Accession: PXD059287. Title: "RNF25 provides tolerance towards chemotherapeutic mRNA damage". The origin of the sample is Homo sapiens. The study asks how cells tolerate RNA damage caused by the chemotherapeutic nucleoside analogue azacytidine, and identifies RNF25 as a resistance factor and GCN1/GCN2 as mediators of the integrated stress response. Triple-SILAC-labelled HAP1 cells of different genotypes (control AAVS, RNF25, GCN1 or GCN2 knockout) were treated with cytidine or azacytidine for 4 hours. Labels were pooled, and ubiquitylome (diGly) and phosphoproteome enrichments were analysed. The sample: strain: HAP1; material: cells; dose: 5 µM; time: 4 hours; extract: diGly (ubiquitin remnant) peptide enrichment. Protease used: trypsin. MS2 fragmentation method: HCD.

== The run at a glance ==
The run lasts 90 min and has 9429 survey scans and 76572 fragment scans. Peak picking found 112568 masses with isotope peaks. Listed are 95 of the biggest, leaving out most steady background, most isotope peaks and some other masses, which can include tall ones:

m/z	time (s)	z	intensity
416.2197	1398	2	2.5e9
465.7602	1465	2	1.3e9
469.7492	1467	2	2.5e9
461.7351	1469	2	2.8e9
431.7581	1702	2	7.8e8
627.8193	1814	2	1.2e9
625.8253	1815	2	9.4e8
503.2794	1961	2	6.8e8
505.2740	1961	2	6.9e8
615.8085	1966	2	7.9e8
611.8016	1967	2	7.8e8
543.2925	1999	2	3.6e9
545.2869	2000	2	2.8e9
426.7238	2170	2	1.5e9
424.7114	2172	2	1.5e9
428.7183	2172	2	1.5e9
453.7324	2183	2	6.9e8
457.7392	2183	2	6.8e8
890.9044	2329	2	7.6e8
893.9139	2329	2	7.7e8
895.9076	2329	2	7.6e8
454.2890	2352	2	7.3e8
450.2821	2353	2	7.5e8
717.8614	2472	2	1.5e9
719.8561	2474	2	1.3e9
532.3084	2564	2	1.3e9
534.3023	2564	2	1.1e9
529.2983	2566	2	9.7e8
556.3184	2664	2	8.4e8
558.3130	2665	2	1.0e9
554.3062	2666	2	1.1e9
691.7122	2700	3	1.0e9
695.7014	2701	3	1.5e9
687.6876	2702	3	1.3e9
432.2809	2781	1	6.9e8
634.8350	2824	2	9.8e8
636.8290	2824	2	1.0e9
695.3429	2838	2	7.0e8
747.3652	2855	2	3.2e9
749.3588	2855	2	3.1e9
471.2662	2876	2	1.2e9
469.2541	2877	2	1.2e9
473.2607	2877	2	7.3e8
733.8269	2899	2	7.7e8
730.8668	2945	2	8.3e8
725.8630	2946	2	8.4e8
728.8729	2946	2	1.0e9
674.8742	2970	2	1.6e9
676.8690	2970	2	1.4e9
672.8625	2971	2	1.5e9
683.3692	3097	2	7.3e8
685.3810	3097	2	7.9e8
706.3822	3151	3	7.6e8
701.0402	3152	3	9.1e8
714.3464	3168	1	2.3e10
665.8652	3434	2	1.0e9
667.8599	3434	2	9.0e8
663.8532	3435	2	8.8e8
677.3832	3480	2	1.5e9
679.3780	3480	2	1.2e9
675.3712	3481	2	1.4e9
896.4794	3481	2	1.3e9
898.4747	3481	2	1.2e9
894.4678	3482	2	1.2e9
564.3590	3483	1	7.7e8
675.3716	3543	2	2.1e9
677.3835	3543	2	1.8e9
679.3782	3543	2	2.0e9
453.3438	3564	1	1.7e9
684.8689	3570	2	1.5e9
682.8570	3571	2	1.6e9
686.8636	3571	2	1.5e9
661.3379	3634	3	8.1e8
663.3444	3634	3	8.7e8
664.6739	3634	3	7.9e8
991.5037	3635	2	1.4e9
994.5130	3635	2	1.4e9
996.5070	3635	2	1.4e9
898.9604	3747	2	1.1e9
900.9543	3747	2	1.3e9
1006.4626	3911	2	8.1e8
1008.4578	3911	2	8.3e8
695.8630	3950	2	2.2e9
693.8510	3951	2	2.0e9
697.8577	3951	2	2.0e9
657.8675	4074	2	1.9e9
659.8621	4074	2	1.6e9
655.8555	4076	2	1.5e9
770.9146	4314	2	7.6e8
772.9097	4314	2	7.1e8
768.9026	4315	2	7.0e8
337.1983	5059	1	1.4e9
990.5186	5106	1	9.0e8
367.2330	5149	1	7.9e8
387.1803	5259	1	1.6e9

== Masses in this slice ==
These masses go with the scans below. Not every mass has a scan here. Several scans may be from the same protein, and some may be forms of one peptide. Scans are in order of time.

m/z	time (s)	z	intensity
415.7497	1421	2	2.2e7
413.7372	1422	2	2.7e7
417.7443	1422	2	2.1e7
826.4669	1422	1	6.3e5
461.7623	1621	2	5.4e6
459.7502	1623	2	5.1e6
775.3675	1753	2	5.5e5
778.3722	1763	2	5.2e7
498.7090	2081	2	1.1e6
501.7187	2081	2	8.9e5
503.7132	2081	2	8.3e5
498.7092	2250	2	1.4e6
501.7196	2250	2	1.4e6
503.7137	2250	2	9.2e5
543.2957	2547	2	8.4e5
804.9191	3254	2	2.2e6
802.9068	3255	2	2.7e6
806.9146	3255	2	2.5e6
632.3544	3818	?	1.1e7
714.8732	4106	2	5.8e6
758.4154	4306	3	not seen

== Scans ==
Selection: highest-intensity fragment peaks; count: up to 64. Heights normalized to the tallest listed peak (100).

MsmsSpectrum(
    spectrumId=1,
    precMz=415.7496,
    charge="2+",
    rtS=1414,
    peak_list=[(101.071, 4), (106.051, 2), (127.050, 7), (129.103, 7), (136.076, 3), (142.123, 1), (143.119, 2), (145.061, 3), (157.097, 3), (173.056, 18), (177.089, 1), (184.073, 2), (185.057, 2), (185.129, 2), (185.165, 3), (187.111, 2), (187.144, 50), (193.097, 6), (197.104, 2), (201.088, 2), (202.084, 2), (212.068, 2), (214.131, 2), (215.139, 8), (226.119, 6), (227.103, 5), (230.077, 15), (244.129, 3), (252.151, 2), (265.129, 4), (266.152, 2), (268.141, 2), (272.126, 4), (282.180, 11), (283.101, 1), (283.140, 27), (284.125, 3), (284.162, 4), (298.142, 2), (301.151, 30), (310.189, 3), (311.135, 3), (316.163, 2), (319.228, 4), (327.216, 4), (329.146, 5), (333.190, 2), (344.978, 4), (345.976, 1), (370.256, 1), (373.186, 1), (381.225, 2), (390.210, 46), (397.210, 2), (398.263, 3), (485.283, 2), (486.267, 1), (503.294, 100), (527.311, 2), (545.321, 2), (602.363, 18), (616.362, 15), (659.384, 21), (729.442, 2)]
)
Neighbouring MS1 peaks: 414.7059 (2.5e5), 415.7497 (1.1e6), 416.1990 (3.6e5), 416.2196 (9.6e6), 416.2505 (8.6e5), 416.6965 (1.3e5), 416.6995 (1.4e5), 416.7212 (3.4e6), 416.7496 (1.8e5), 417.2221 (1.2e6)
Fragment annotation: y3 = 319.228, y5 = 545.321, y6 = 616.362, y7 = 729.442, b2 = 215.139, y5-H2O = 527.311, b4-H2O = 397.210, a2 = 187.144
Suggested sequence: TLAEPPAK[Label:2H(4)]
Confidence in the match: weak
Source protein: Nucleolar protein 6 (NOL6, Q9H6R4), if the peptide is right

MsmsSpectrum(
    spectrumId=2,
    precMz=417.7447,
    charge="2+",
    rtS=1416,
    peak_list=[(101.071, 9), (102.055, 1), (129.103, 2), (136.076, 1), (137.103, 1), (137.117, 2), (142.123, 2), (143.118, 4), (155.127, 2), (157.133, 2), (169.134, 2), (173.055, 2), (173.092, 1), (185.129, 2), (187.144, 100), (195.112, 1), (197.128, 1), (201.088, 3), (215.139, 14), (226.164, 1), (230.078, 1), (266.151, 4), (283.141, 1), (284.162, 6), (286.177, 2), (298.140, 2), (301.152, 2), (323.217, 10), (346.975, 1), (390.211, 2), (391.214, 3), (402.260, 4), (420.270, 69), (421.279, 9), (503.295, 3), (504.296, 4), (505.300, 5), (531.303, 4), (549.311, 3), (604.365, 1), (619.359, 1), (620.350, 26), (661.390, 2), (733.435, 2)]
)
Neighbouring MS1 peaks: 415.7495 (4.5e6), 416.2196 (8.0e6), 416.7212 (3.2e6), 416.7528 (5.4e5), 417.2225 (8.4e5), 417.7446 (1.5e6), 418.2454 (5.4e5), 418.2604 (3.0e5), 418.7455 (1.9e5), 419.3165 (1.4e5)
Fragment annotation: y1 = 155.127, y2 = 226.164, y3 = 323.217, y4 = 420.270, y5 = 549.311, y6 = 620.350, y7 = 733.435, b2 = 215.139, b3 = 286.177, y1-H2O = 137.117, y4-H2O = 402.260, y5-H2O = 531.303, b2-H2O = 197.128, a2 = 187.144, int LA-CO = 157.133, int AE-CO = 173.092, int LA = 185.129, int PP = 195.112, int AE = 201.088, int PPA = 266.151, int AEP = 298.140, E immonium = 102.055
Suggested sequence: TLAEPPAK[Label:13C(6)15N(2)]
Confidence in the match: very strong
Source protein: Nucleolar protein 6 (NOL6, Q9H6R4)

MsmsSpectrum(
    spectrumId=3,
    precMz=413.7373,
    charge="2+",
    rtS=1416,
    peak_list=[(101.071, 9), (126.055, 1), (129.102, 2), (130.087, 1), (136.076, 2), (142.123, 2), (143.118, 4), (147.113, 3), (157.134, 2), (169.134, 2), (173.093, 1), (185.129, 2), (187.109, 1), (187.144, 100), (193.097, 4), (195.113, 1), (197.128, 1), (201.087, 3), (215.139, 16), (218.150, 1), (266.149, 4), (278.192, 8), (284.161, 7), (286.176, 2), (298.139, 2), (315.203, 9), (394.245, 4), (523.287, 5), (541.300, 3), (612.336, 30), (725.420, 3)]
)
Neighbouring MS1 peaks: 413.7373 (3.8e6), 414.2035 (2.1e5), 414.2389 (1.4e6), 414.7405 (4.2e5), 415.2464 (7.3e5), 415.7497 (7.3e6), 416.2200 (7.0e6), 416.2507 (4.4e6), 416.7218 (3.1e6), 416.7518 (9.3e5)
Compared with scan 2, the neutral mass is about 8.01 Da lighter. Recurring here: that scan's b2 and b3. Shifted by that mass: scan 2's y1 to 147.113, y2 to 218.150, y3 to 315.203, y5 to 541.300, y6 to 612.336.
Fragment annotation: y1 = 147.113, y2 = 218.150, y3 = 315.203, y5 = 541.300, y6 = 612.336, y7 = 725.420, b2 = 215.139, b3 = 286.176, y1-H2O = 129.102, y1-NH3 = 130.087, y4-H2O = 394.245, y5-H2O = 523.287, b2-H2O = 197.128, a2 = 187.144, int LA-CO = 157.134, int AE-CO = 173.093, int LA = 185.129, int PP = 195.113, int AE = 201.087, int PPA = 266.149, int AEP = 298.139
Suggested sequence: TLAEPPAK
Confidence in the match: very strong
Source protein: Nucleolar protein 6 (NOL6, Q9H6R4)

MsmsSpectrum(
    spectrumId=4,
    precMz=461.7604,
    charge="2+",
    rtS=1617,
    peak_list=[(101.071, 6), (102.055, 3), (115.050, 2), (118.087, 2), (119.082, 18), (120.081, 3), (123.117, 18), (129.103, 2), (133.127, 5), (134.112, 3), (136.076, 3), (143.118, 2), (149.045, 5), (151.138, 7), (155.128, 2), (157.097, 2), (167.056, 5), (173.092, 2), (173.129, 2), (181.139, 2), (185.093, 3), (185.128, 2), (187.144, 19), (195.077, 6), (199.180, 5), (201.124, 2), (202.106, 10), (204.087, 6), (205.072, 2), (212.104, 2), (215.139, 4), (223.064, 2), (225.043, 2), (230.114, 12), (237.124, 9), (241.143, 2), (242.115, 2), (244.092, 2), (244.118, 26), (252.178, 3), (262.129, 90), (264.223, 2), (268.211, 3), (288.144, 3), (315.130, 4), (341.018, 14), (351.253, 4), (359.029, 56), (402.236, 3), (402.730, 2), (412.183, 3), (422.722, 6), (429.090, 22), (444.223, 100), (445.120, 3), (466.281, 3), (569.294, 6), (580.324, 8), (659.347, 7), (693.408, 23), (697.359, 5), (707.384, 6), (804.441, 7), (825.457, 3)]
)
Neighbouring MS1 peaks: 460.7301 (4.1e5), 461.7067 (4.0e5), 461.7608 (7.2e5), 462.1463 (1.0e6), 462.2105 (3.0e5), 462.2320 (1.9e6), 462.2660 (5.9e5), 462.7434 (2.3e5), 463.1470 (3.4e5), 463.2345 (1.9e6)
Fragment annotation: y1 = 151.138, y2 = 264.223, y3 = 351.253, y4 = 466.281, y5 = 580.324, y6 = 693.408, b2 = 230.114, y1-H2O = 133.127, y1-NH3 = 134.112, y7-NH3 = 804.441, y7-H2O++ = 402.236, b2-H2O = 212.104, Q immonium = 101.071
Suggested sequence: TQLNDSLK[Label:2H(4)]
Confidence in the match: strong
Source protein: Golgin subfamily B member 1 (GOLGB1, Q14789)

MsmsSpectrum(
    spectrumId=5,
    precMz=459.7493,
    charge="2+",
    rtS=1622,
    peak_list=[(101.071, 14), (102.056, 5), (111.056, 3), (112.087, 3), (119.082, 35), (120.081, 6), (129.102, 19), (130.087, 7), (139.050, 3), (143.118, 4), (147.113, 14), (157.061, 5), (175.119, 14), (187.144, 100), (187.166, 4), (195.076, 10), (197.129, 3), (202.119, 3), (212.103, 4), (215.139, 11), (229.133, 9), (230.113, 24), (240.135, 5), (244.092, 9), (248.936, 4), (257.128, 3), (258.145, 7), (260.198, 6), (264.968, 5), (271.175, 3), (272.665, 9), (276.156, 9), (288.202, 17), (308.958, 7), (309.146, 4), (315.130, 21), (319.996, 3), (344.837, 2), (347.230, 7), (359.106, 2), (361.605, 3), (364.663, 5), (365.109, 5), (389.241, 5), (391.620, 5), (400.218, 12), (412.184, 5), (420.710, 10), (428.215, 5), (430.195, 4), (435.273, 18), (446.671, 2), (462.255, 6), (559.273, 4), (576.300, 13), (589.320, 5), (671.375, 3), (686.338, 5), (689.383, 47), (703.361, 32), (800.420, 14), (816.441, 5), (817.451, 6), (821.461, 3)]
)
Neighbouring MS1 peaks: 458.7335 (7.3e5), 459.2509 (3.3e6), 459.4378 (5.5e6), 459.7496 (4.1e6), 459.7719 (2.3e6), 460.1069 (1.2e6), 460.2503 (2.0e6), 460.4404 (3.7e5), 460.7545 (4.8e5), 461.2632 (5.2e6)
Relative to scan 4, the neutral mass is about 4.02 Da lighter. The peaks in common include scan 4's b2. Shifted by that mass: scan 4's y1 to 147.113, y2 to 260.198, y3 to 347.230, y4 to 462.255, y5 to 576.300.
Fragment annotation: y1 = 147.113, y2 = 260.198, y3 = 347.230, y4 = 462.255, y5 = 576.300, y6 = 689.383, b2 = 230.113, y1-H2O = 129.102, y1-NH3 = 130.087, y5-NH3 = 559.273, y6-H2O = 671.375, y7-NH3 = 800.420, y7-H2O++ = 400.218, b2-H2O = 212.103, a2 = 202.119, int LNDS = 430.195, Q immonium = 101.071
Suggested sequence: TQLNDSLK
Confidence in the match: very strong
Source protein: Golgin subfamily B member 1 (GOLGB1, Q14789)

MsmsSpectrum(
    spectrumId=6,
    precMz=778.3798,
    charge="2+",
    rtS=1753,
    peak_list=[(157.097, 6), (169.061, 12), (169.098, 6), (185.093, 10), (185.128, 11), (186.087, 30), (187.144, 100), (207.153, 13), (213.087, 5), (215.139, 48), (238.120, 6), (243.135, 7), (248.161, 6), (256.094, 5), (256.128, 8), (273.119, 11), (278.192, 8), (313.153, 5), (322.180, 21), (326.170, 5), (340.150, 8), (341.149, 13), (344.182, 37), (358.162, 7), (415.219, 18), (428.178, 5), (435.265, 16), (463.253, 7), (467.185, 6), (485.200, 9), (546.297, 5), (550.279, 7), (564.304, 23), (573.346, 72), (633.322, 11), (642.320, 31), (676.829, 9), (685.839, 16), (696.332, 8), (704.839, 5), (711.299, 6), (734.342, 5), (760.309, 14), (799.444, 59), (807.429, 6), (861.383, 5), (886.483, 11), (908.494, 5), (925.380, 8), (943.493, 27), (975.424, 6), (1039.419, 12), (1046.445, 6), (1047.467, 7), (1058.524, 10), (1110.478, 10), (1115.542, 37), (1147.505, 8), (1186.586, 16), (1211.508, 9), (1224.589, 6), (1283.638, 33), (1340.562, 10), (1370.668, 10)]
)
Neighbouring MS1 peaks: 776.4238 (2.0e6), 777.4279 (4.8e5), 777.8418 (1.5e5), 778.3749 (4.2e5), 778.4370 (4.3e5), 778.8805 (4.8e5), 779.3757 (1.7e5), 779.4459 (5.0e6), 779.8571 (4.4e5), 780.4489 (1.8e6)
Fragment annotation: y2 = 278.192, y5 = 573.346, y7 = 799.444, y8 = 886.483, y9 = 943.493, y10 = 1058.524, y11 = 1115.542, y12 = 1186.586, y13 = 1283.638, y13++ = 642.320, y14 = 1370.668, y14++ = 685.839, b2 = 186.087, b3 = 273.119, y9-H2O++ = 463.253, y13-H2O++ = 633.322, y14-H2O++ = 676.829, b2-NH3 = 169.061, b3-NH3 = 256.094, int SP-CO = 157.097, int PA = 169.098, int SP = 185.093, int SPA-H2O = 238.120, int SPA = 256.128, int QSP = 313.153, int PAGDGS = 485.200
Suggested sequence: GQSPAGDGSPEPPTPR[Label:13C(6)]
Confidence in the match: very strong
Source protein: Nucleolar protein 6 (NOL6, Q9H6R4)

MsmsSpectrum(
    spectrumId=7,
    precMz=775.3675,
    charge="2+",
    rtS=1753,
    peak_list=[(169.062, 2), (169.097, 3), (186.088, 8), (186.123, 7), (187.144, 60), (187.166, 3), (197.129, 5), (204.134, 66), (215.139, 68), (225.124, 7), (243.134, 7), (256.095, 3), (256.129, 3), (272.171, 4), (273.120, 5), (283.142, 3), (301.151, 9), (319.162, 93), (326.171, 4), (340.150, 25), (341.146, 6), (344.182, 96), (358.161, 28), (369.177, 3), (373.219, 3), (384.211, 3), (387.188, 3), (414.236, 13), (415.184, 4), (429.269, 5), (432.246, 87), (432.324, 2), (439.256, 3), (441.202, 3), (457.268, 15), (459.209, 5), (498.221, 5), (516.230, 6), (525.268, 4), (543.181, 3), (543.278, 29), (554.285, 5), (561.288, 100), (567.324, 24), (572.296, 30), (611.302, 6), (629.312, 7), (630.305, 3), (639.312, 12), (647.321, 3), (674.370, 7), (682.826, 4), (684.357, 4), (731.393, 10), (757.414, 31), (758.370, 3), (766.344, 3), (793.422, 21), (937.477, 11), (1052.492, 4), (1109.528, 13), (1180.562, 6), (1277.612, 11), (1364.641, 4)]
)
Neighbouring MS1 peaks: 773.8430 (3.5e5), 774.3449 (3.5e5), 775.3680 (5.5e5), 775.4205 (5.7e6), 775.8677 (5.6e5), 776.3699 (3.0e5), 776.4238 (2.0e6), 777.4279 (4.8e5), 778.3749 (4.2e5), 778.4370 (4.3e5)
Relative to scan 6, the neutral mass is about 6.02 Da lighter. Recurring here: scan 6's b2 and b3. Shifted by that mass: scan 6's y2 to 272.171, y5 to 567.324, y7 to 793.422, y9 to 937.477, y10 to 1052.492.
Fragment annotation: y2 = 272.171, y3 = 373.219, y5 = 567.324, y7 = 793.422, y9 = 937.477, y10 = 1052.492, y11 = 1109.528, y12 = 1180.562, y13 = 1277.612, y13++ = 639.312, y14 = 1364.641, y14++ = 682.826, b2 = 186.088, b3 = 273.120, b5 = 441.202, y13-H2O++ = 630.305, b2-NH3 = 169.062, b3-NH3 = 256.095
Suggested sequence: GQSPAGDGSPEPPTPR
Confidence in the match: strong
Source protein: Nucleolar protein 6 (NOL6, Q9H6R4)

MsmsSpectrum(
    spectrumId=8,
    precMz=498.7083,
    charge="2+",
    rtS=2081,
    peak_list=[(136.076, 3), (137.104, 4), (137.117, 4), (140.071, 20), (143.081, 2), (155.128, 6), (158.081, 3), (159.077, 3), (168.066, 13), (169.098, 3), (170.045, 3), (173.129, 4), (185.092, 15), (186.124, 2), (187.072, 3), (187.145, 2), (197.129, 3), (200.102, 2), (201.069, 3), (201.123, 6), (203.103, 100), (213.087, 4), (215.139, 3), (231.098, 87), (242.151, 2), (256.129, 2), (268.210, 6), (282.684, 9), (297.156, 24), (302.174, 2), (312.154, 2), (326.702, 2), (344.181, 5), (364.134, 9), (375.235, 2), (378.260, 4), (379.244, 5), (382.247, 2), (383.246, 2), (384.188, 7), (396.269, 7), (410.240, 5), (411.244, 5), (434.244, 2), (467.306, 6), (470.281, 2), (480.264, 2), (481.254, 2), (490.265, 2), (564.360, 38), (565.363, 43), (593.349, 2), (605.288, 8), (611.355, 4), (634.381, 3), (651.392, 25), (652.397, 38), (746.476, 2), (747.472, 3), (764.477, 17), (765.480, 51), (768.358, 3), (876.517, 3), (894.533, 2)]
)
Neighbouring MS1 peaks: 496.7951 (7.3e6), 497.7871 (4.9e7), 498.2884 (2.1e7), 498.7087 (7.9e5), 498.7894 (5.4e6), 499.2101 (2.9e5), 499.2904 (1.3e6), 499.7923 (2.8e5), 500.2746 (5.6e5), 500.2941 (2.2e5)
Fragment annotation: y3 = 375.235, y4 = 490.265, y5 = 605.288, y6 = 768.358, a1 = 201.069, a2 = 364.134, Y immonium = 136.076
Suggested sequence: C[+125.0477]YDDLSR
Confidence in the match: strong
Source protein: Nucleolar protein 6 (NOL6, Q9H6R4)

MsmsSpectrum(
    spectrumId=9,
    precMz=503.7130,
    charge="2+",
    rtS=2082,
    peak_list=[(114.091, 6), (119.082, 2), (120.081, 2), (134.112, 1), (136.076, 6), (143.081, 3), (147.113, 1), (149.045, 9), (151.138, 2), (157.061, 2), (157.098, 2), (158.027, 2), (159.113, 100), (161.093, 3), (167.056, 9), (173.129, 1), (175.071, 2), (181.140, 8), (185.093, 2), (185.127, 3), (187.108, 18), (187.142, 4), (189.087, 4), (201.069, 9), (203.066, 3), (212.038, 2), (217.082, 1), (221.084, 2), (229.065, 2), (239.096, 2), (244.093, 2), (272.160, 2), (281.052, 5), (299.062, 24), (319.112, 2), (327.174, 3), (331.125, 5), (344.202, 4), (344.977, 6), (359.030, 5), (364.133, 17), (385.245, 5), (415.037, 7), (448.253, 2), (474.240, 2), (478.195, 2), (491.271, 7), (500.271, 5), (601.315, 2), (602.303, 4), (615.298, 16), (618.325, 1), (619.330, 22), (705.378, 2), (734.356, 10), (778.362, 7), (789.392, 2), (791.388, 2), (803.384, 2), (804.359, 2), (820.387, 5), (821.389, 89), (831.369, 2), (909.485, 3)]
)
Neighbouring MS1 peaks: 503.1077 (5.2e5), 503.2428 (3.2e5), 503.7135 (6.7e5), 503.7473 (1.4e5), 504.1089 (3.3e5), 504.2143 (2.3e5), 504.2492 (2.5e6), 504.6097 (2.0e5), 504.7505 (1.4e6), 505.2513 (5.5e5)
Relative to scan 8, this peptide measures about 10.01 Da heavier. Shifted by that mass: that scan's y3 to 385.245, y4 to 500.271, y5 to 615.298, y6 to 778.362.
Fragment annotation: y1 = 185.127, y2 = 272.160, y3 = 385.245, y4 = 500.271, y5 = 615.298, y6 = 778.362, a1 = 201.069, a2 = 364.133, Y immonium = 136.076
Suggested sequence: C[+125.0477]YDDLSR[+10.0083]
Confidence in the match: strong
Source protein: Nucleolar protein 6 (NOL6, Q9H6R4)

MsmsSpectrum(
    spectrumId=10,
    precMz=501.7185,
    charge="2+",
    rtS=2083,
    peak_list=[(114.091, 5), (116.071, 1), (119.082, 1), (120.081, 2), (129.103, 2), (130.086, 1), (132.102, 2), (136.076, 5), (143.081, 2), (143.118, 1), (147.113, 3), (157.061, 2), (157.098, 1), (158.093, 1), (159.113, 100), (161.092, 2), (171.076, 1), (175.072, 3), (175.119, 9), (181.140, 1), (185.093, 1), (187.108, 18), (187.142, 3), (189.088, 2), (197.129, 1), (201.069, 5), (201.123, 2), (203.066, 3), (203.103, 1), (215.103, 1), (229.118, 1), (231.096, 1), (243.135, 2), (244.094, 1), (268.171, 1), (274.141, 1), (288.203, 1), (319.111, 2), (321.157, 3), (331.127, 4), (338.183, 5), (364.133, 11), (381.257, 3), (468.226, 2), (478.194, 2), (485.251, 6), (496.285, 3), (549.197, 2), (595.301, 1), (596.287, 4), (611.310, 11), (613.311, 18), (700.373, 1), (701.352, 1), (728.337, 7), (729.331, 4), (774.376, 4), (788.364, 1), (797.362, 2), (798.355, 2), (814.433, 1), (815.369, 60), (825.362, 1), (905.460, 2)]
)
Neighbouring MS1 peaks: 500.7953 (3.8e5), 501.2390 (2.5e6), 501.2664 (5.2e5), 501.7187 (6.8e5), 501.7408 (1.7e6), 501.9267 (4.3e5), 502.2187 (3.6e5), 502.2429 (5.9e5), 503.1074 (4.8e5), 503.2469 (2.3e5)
Relative to scan 8, this peptide measures about 6.02 Da heavier. Moved by the same mass: scan 8's y3 to 381.257, y4 to 496.285, y5 to 611.310, y6 to 774.376.
Fragment annotation: y1 = 181.140, y2 = 268.171, y3 = 381.257, y4 = 496.285, y5 = 611.310, y6 = 774.376, a1 = 201.069, a2 = 364.133, Y immonium = 136.076
Suggested sequence: C[+125.0477]YDDLSR[+6.0201]
Confidence in the match: strong
Source protein: Nucleolar protein 6 (NOL6, Q9H6R4)

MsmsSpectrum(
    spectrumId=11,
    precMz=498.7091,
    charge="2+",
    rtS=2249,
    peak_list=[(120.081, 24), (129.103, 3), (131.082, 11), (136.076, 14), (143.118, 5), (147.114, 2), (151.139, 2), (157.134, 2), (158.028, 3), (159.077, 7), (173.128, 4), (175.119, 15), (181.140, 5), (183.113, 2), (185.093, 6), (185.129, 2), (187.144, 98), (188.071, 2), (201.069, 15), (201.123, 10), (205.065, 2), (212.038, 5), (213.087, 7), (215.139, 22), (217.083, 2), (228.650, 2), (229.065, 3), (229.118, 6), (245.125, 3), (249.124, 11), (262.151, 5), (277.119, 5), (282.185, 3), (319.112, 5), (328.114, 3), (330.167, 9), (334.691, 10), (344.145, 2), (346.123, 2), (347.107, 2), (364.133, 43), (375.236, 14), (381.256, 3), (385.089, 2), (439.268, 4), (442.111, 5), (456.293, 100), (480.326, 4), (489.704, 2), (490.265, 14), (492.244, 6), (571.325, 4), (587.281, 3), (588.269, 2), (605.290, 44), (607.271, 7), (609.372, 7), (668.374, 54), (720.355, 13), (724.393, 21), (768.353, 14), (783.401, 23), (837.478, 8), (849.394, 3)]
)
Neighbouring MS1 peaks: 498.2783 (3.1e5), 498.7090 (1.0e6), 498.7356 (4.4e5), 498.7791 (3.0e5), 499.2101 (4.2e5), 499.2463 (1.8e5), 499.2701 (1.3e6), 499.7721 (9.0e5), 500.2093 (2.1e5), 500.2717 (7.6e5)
The same precursor as scan 8, but 3 min later. Recurring here: that scan's y3, y4, y5 and y6.
Fragment annotation: y1 = 175.119, y2 = 262.151, y3 = 375.236, y4 = 490.265, y5 = 605.290, y6 = 768.353, y2-NH3 = 245.125, y5-H2O = 587.281, y5-NH3 = 588.269, a1 = 201.069, a2 = 364.133, p-H2O++ = 489.704, int DDL = 344.145, Y immonium = 136.076
Suggested sequence: C[+125.0477]YDDLSR
Confidence in the match: strong
Source protein: Nucleolar protein 6 (NOL6, Q9H6R4)
Looks chimeric with: TLDPDPAIR (2+), giving b2 = 215.139, b3 = 330.167, y4 = 456.293, y5 = 571.325, y6 = 668.374, y7 = 783.401

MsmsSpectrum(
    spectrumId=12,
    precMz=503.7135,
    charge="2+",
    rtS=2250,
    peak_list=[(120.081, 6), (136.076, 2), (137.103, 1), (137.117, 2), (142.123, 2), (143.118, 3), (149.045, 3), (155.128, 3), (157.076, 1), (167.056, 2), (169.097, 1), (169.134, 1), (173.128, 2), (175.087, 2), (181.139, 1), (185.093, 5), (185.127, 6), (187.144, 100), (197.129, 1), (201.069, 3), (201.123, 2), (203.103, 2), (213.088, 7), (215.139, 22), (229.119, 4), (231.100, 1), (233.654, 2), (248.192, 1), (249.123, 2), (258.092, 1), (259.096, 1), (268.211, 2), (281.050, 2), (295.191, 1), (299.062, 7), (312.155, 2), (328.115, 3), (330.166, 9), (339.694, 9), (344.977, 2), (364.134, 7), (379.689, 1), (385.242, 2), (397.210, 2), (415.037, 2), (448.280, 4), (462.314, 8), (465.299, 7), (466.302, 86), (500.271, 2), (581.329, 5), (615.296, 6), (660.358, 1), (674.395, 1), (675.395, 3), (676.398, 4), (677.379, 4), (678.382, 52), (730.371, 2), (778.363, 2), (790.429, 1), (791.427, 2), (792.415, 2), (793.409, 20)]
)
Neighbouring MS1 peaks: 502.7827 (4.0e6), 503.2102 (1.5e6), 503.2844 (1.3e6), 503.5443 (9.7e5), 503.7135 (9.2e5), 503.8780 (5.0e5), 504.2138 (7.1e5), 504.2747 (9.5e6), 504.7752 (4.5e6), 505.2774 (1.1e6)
The same precursor as scan 9, but 3 min later. Recurring here: that scan's y1, y3, y4, y5 and y6.
Fragment annotation: y1 = 185.127, y3 = 385.242, y4 = 500.271, y5 = 615.296, y6 = 778.363, a1 = 201.069, a2 = 364.134, Y immonium = 136.076
Suggested sequence: C[+125.0477]YDDLSR[+10.0083]
Confidence in the match: moderate
Source protein: Nucleolar protein 6 (NOL6, Q9H6R4), if the peptide is right

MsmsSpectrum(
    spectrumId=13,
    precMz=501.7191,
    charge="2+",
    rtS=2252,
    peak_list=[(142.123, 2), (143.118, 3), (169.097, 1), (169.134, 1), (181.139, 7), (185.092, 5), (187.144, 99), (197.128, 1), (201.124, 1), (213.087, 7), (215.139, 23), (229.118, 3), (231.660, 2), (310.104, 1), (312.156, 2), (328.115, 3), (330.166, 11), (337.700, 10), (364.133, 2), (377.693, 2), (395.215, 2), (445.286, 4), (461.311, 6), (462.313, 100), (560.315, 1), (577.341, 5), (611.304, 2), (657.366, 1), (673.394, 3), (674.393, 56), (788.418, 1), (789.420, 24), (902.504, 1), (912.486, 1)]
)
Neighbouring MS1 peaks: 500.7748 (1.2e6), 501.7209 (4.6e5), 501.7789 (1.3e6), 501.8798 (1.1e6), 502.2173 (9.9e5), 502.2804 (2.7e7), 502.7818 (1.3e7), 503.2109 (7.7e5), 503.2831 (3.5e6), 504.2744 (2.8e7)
Fragment annotation: -
Suggested sequence: unassigned

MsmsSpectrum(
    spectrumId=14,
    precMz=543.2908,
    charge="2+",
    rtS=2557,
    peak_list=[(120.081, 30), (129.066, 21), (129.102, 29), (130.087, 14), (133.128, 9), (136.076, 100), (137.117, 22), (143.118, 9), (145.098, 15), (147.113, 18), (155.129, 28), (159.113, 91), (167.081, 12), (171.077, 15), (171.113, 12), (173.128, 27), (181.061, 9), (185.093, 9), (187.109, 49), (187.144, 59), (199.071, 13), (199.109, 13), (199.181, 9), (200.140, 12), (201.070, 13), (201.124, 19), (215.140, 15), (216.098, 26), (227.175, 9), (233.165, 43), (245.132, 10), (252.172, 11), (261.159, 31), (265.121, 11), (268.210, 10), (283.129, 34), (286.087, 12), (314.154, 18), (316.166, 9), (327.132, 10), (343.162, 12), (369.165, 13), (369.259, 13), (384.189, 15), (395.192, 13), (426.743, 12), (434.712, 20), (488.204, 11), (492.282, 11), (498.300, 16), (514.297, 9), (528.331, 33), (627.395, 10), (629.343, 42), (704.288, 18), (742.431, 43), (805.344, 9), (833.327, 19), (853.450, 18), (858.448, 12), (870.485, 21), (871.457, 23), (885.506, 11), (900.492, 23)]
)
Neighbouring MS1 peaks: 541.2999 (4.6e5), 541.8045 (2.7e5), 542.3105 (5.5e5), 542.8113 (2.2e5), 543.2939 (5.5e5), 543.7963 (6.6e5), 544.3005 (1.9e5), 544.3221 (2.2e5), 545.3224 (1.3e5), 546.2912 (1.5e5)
Fragment annotation: y1 = 155.129, y2 = 268.210, y3 = 369.259, y4 = 498.300, y5 = 629.343, y6 = 742.431, y7 = 870.485, b2 = 216.098, y1-H2O = 137.117, y7-NH3 = 853.450, y7-H2O++ = 426.743, b2-NH3 = 199.071, b3-NH3 = 327.132, a3 = 316.166
Suggested sequence: TNQLMETLK[Label:13C(6)15N(2)]
Confidence in the match: very strong
Source protein: Golgin subfamily B member 1 (GOLGB1, Q14789)

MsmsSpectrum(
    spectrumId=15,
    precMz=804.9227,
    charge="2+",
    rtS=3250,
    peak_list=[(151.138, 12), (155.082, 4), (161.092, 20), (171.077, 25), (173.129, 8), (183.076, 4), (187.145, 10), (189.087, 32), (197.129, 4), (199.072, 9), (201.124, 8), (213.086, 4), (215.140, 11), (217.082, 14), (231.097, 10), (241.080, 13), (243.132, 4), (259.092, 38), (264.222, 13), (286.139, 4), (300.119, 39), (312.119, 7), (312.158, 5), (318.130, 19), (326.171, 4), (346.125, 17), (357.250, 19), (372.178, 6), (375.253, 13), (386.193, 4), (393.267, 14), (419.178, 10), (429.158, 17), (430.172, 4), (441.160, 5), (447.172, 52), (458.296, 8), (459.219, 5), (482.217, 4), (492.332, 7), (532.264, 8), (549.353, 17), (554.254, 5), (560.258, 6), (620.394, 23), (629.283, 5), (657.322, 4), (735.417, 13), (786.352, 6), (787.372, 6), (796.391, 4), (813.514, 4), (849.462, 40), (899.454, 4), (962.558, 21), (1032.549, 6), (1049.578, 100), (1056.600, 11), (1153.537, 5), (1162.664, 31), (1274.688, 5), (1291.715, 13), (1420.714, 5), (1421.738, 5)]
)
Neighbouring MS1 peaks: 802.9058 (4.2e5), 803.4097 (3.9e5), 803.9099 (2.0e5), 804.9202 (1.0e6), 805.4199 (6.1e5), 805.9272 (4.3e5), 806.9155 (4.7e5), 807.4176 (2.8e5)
Fragment annotation: y1 = 151.138, y2 = 264.222, y3 = 393.267, y4 = 492.332, y5 = 549.353, y6 = 620.394, y7 = 735.417, y8 = 849.462, y9 = 962.558, y10 = 1049.578, y11 = 1162.664, y12 = 1291.715, b2 = 189.087, b3 = 318.130, b4 = 447.172, b5 = 560.258, y3-H2O = 375.253, y10-NH3 = 1032.549, y12-NH3 = 1274.688, b2-H2O = 171.077, b3-H2O = 300.119, b4-H2O = 429.158, b6-H2O = 629.283, a2 = 161.092, a4 = 419.178, a5 = 532.264, int IS-CO = 173.129, int SE-H2O = 199.072, int IS = 201.124, int EI-CO = 215.140, int SE = 217.082, int EE-CO = 231.097, int EI = 243.132, int EE = 259.092, int GVE = 286.139, int SEE = 346.125, int EEI = 372.178
Suggested sequence: TSEEISLNDAGVELK[Label:2H(4)]
Confidence in the match: very strong
Source protein: Golgin subfamily B member 1 (GOLGB1, Q14789)

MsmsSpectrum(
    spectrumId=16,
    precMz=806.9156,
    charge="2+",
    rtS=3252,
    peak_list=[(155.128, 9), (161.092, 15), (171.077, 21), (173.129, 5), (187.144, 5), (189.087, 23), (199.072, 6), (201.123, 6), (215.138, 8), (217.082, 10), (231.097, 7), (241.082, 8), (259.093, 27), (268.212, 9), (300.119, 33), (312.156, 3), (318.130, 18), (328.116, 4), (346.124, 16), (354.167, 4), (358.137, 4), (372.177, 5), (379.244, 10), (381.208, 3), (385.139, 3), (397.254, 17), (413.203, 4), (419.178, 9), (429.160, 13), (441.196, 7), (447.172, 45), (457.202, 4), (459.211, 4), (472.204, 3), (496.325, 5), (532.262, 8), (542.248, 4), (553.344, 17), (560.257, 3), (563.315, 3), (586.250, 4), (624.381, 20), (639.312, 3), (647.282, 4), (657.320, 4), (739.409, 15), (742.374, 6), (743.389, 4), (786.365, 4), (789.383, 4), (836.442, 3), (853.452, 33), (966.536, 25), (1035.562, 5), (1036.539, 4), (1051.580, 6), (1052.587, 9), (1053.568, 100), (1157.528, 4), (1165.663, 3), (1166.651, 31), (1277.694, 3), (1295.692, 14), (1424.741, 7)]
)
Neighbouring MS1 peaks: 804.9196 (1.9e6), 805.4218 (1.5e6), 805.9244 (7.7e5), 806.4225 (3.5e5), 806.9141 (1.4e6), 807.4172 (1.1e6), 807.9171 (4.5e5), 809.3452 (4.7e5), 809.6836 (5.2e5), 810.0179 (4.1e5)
Against scan 15, the neutral mass is about 3.99 Da heavier. Shared peaks include that scan's b2, b3, b4 and b5. Moved by the same mass: scan 15's y1 to 155.128, y2 to 268.212, y3 to 397.254, y4 to 496.325, y5 to 553.344.
Fragment annotation: y1 = 155.128, y2 = 268.212, y3 = 397.254, y4 = 496.325, y5 = 553.344, y6 = 624.381, y7 = 739.409, y8 = 853.452, y9 = 966.536, y10 = 1053.568, y11 = 1166.651, y12 = 1295.692, y13 = 1424.741, b2 = 189.087, b3 = 318.130, b4 = 447.172, b5 = 560.257, y3-H2O = 379.244, y10-H2O = 1035.562, y10-NH3 = 1036.539, y12-H2O = 1277.694, b2-H2O = 171.077, b3-H2O = 300.119, b4-H2O = 429.160, b5-H2O = 542.248, a2 = 161.092, a4 = 419.178, a5 = 532.262, int IS-CO = 173.129, int SE-H2O = 199.072, int IS = 201.123, int SE = 217.082, int EE-CO = 231.097, int EE-H2O = 241.082, int EE = 259.093, int SEE-H2O = 328.116, int SEE = 346.124, int EEI-H2O = 354.167, int NDAG = 358.137, int EEI = 372.177, int SEEI = 459.211
Suggested sequence: TSEEISLNDAGVELK[Label:13C(6)15N(2)]
Confidence in the match: very strong
Source protein: Golgin subfamily B member 1 (GOLGB1, Q14789)

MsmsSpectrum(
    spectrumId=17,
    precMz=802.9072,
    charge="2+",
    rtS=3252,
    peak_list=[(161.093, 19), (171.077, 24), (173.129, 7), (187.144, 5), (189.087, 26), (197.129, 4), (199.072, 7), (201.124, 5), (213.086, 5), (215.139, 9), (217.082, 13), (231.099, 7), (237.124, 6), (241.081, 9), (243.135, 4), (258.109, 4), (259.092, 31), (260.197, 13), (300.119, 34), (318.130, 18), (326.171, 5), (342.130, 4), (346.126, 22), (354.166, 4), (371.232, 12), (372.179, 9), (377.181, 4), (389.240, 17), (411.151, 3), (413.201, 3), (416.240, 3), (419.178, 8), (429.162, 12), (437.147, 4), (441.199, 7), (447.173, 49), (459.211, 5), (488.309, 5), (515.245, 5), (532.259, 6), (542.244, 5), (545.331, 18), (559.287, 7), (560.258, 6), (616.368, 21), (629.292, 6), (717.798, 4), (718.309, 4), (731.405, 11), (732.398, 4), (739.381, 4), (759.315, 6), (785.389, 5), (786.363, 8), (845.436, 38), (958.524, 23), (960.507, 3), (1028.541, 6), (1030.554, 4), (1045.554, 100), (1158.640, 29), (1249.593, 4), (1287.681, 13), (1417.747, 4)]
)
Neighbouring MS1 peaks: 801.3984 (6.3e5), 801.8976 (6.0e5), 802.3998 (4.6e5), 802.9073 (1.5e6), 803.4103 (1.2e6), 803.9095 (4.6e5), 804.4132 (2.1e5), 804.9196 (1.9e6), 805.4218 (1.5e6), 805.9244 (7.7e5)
Compared with scan 15, the neutral mass is about 4.03 Da lighter. Recurring here: scan 15's b2, b3, b4 and b5. Moved by the same mass: that scan's y2 to 260.197, y3 to 389.240, y4 to 488.309, y5 to 545.331, y6 to 616.368.
Fragment annotation: y2 = 260.197, y3 = 389.240, y4 = 488.309, y5 = 545.331, y6 = 616.368, y8 = 845.436, y9 = 958.524, y10 = 1045.554, y11 = 1158.640, y12 = 1287.681, b2 = 189.087, b3 = 318.130, b4 = 447.173, b5 = 560.258, y3-H2O = 371.232, b2-H2O = 171.077, b3-H2O = 300.119, b4-H2O = 429.162, b5-H2O = 542.244, a2 = 161.093, a4 = 419.178, a5 = 532.259, int IS-CO = 173.129, int SE-H2O = 199.072, int IS = 201.124, int EI-CO = 215.139, int SE = 217.082, int EE-CO = 231.099, int EE-H2O = 241.081, int EI = 243.135, int EE = 259.092, int SEE = 346.126, int EEI-H2O = 354.166, int EEI = 372.179, int SEEI = 459.211
Suggested sequence: TSEEISLNDAGVELK
Confidence in the match: very strong
Source protein: Golgin subfamily B member 1 (GOLGB1, Q14789)

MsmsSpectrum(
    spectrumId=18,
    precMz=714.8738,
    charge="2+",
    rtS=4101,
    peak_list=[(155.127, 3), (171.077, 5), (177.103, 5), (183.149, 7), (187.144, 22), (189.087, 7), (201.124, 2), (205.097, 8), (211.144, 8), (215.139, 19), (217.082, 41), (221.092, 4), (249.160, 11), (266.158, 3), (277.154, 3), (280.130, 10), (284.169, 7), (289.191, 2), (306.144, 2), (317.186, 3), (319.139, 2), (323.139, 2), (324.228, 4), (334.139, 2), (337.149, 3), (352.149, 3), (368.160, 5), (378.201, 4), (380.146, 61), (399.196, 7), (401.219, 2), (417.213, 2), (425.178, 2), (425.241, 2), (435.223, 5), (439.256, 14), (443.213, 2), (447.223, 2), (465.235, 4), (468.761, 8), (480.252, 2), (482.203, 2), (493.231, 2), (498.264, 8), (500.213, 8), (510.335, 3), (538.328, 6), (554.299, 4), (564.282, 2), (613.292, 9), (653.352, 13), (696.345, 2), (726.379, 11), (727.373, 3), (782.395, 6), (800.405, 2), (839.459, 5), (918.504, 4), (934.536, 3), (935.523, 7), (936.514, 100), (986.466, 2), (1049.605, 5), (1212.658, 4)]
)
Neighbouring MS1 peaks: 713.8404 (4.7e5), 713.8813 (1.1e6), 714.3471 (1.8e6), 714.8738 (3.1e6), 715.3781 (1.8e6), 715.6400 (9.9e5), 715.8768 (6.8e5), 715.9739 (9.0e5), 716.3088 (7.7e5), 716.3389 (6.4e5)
Fragment annotation: -
Suggested sequence: no peptide assigned

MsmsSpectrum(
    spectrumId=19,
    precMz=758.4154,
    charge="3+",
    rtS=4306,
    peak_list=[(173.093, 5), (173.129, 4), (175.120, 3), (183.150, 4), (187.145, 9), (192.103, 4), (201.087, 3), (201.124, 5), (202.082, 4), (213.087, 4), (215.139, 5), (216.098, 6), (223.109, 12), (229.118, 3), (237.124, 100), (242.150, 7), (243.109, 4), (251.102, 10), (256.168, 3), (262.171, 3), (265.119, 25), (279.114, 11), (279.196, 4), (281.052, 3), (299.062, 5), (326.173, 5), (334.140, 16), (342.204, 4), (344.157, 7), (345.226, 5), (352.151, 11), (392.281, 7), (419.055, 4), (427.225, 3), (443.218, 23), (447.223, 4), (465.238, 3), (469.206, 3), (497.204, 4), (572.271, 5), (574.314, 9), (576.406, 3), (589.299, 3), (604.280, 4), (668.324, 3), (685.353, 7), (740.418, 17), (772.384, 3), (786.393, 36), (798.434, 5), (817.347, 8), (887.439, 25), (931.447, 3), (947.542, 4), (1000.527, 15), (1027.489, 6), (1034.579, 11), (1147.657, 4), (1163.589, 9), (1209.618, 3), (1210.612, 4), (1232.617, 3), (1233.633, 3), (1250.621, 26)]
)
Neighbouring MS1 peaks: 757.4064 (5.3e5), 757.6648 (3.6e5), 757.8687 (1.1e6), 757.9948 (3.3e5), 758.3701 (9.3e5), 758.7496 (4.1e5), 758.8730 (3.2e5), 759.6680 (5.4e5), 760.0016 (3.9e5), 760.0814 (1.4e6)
Fragment annotation: y2 = 279.196, y3 = 392.281, y5 = 576.406, y8 = 947.542, y9 = 1034.579, y10 = 1147.657, b2 = 216.098, b3 = 344.157, b5 = 572.271, b6 = 685.353, b7 = 798.434, y2-NH3 = 262.171, b6-NH3 = 668.324
Suggested sequence: TNQIDLLQAEISENQAIIQK[Label:2H(4)]
Confidence in the match: strong
Source protein: Golgin subfamily B member 1 (GOLGB1, Q14789)

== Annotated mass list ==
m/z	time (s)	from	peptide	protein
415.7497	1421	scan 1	TLAEPPAK[Label:2H(4)] (only a guess)	NOL6, if the peptide is right
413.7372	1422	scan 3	TLAEPPAK	NOL6
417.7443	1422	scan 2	TLAEPPAK[Label:13C(6)15N(2)]	NOL6
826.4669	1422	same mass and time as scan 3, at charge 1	TLAEPPAK	NOL6
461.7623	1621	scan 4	TQLNDSLK[Label:2H(4)]	GOLGB1
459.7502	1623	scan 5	TQLNDSLK	GOLGB1
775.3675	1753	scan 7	GQSPAGDGSPEPPTPR	NOL6
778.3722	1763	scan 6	GQSPAGDGSPEPPTPR[Label:13C(6)]	NOL6
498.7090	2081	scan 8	C[+125.0477]YDDLSR	NOL6
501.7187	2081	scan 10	C[+125.0477]YDDLSR[+6.0201]	NOL6
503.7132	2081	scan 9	C[+125.0477]YDDLSR[+10.0083]	NOL6
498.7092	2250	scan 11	C[+125.0477]YDDLSR	NOL6
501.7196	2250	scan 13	unlabelled	-
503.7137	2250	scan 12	C[+125.0477]YDDLSR[+10.0083] (uncertain)	NOL6, if the peptide is right
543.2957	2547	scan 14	TNQLMETLK[Label:13C(6)15N(2)]	GOLGB1
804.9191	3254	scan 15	TSEEISLNDAGVELK[Label:2H(4)]	GOLGB1
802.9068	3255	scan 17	TSEEISLNDAGVELK	GOLGB1
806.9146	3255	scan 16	TSEEISLNDAGVELK[Label:13C(6)15N(2)]	GOLGB1
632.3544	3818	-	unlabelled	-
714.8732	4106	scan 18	unlabelled	-
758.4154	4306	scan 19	TNQIDLLQAEISENQAIIQK[Label:2H(4)]	GOLGB1

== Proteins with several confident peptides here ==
- Scans 2, 3, 6, 7, 8, 9, 10 and 11: 3 peptides of Nucleolar protein 6 (NOL6, Q9H6R4). These scans cover residues 40-47, 281-296 and 665-671 of its 1146 residues. Scans 1 and 12 may belong here too.
- Scans 4, 5, 14, 15, 16, 17 and 19: 4 peptides of Golgin subfamily B member 1 (GOLGB1, Q14789). These scans cover residues 648-662, 1105-1124, 2438-2446 and 3032-3039 of its 3259 residues.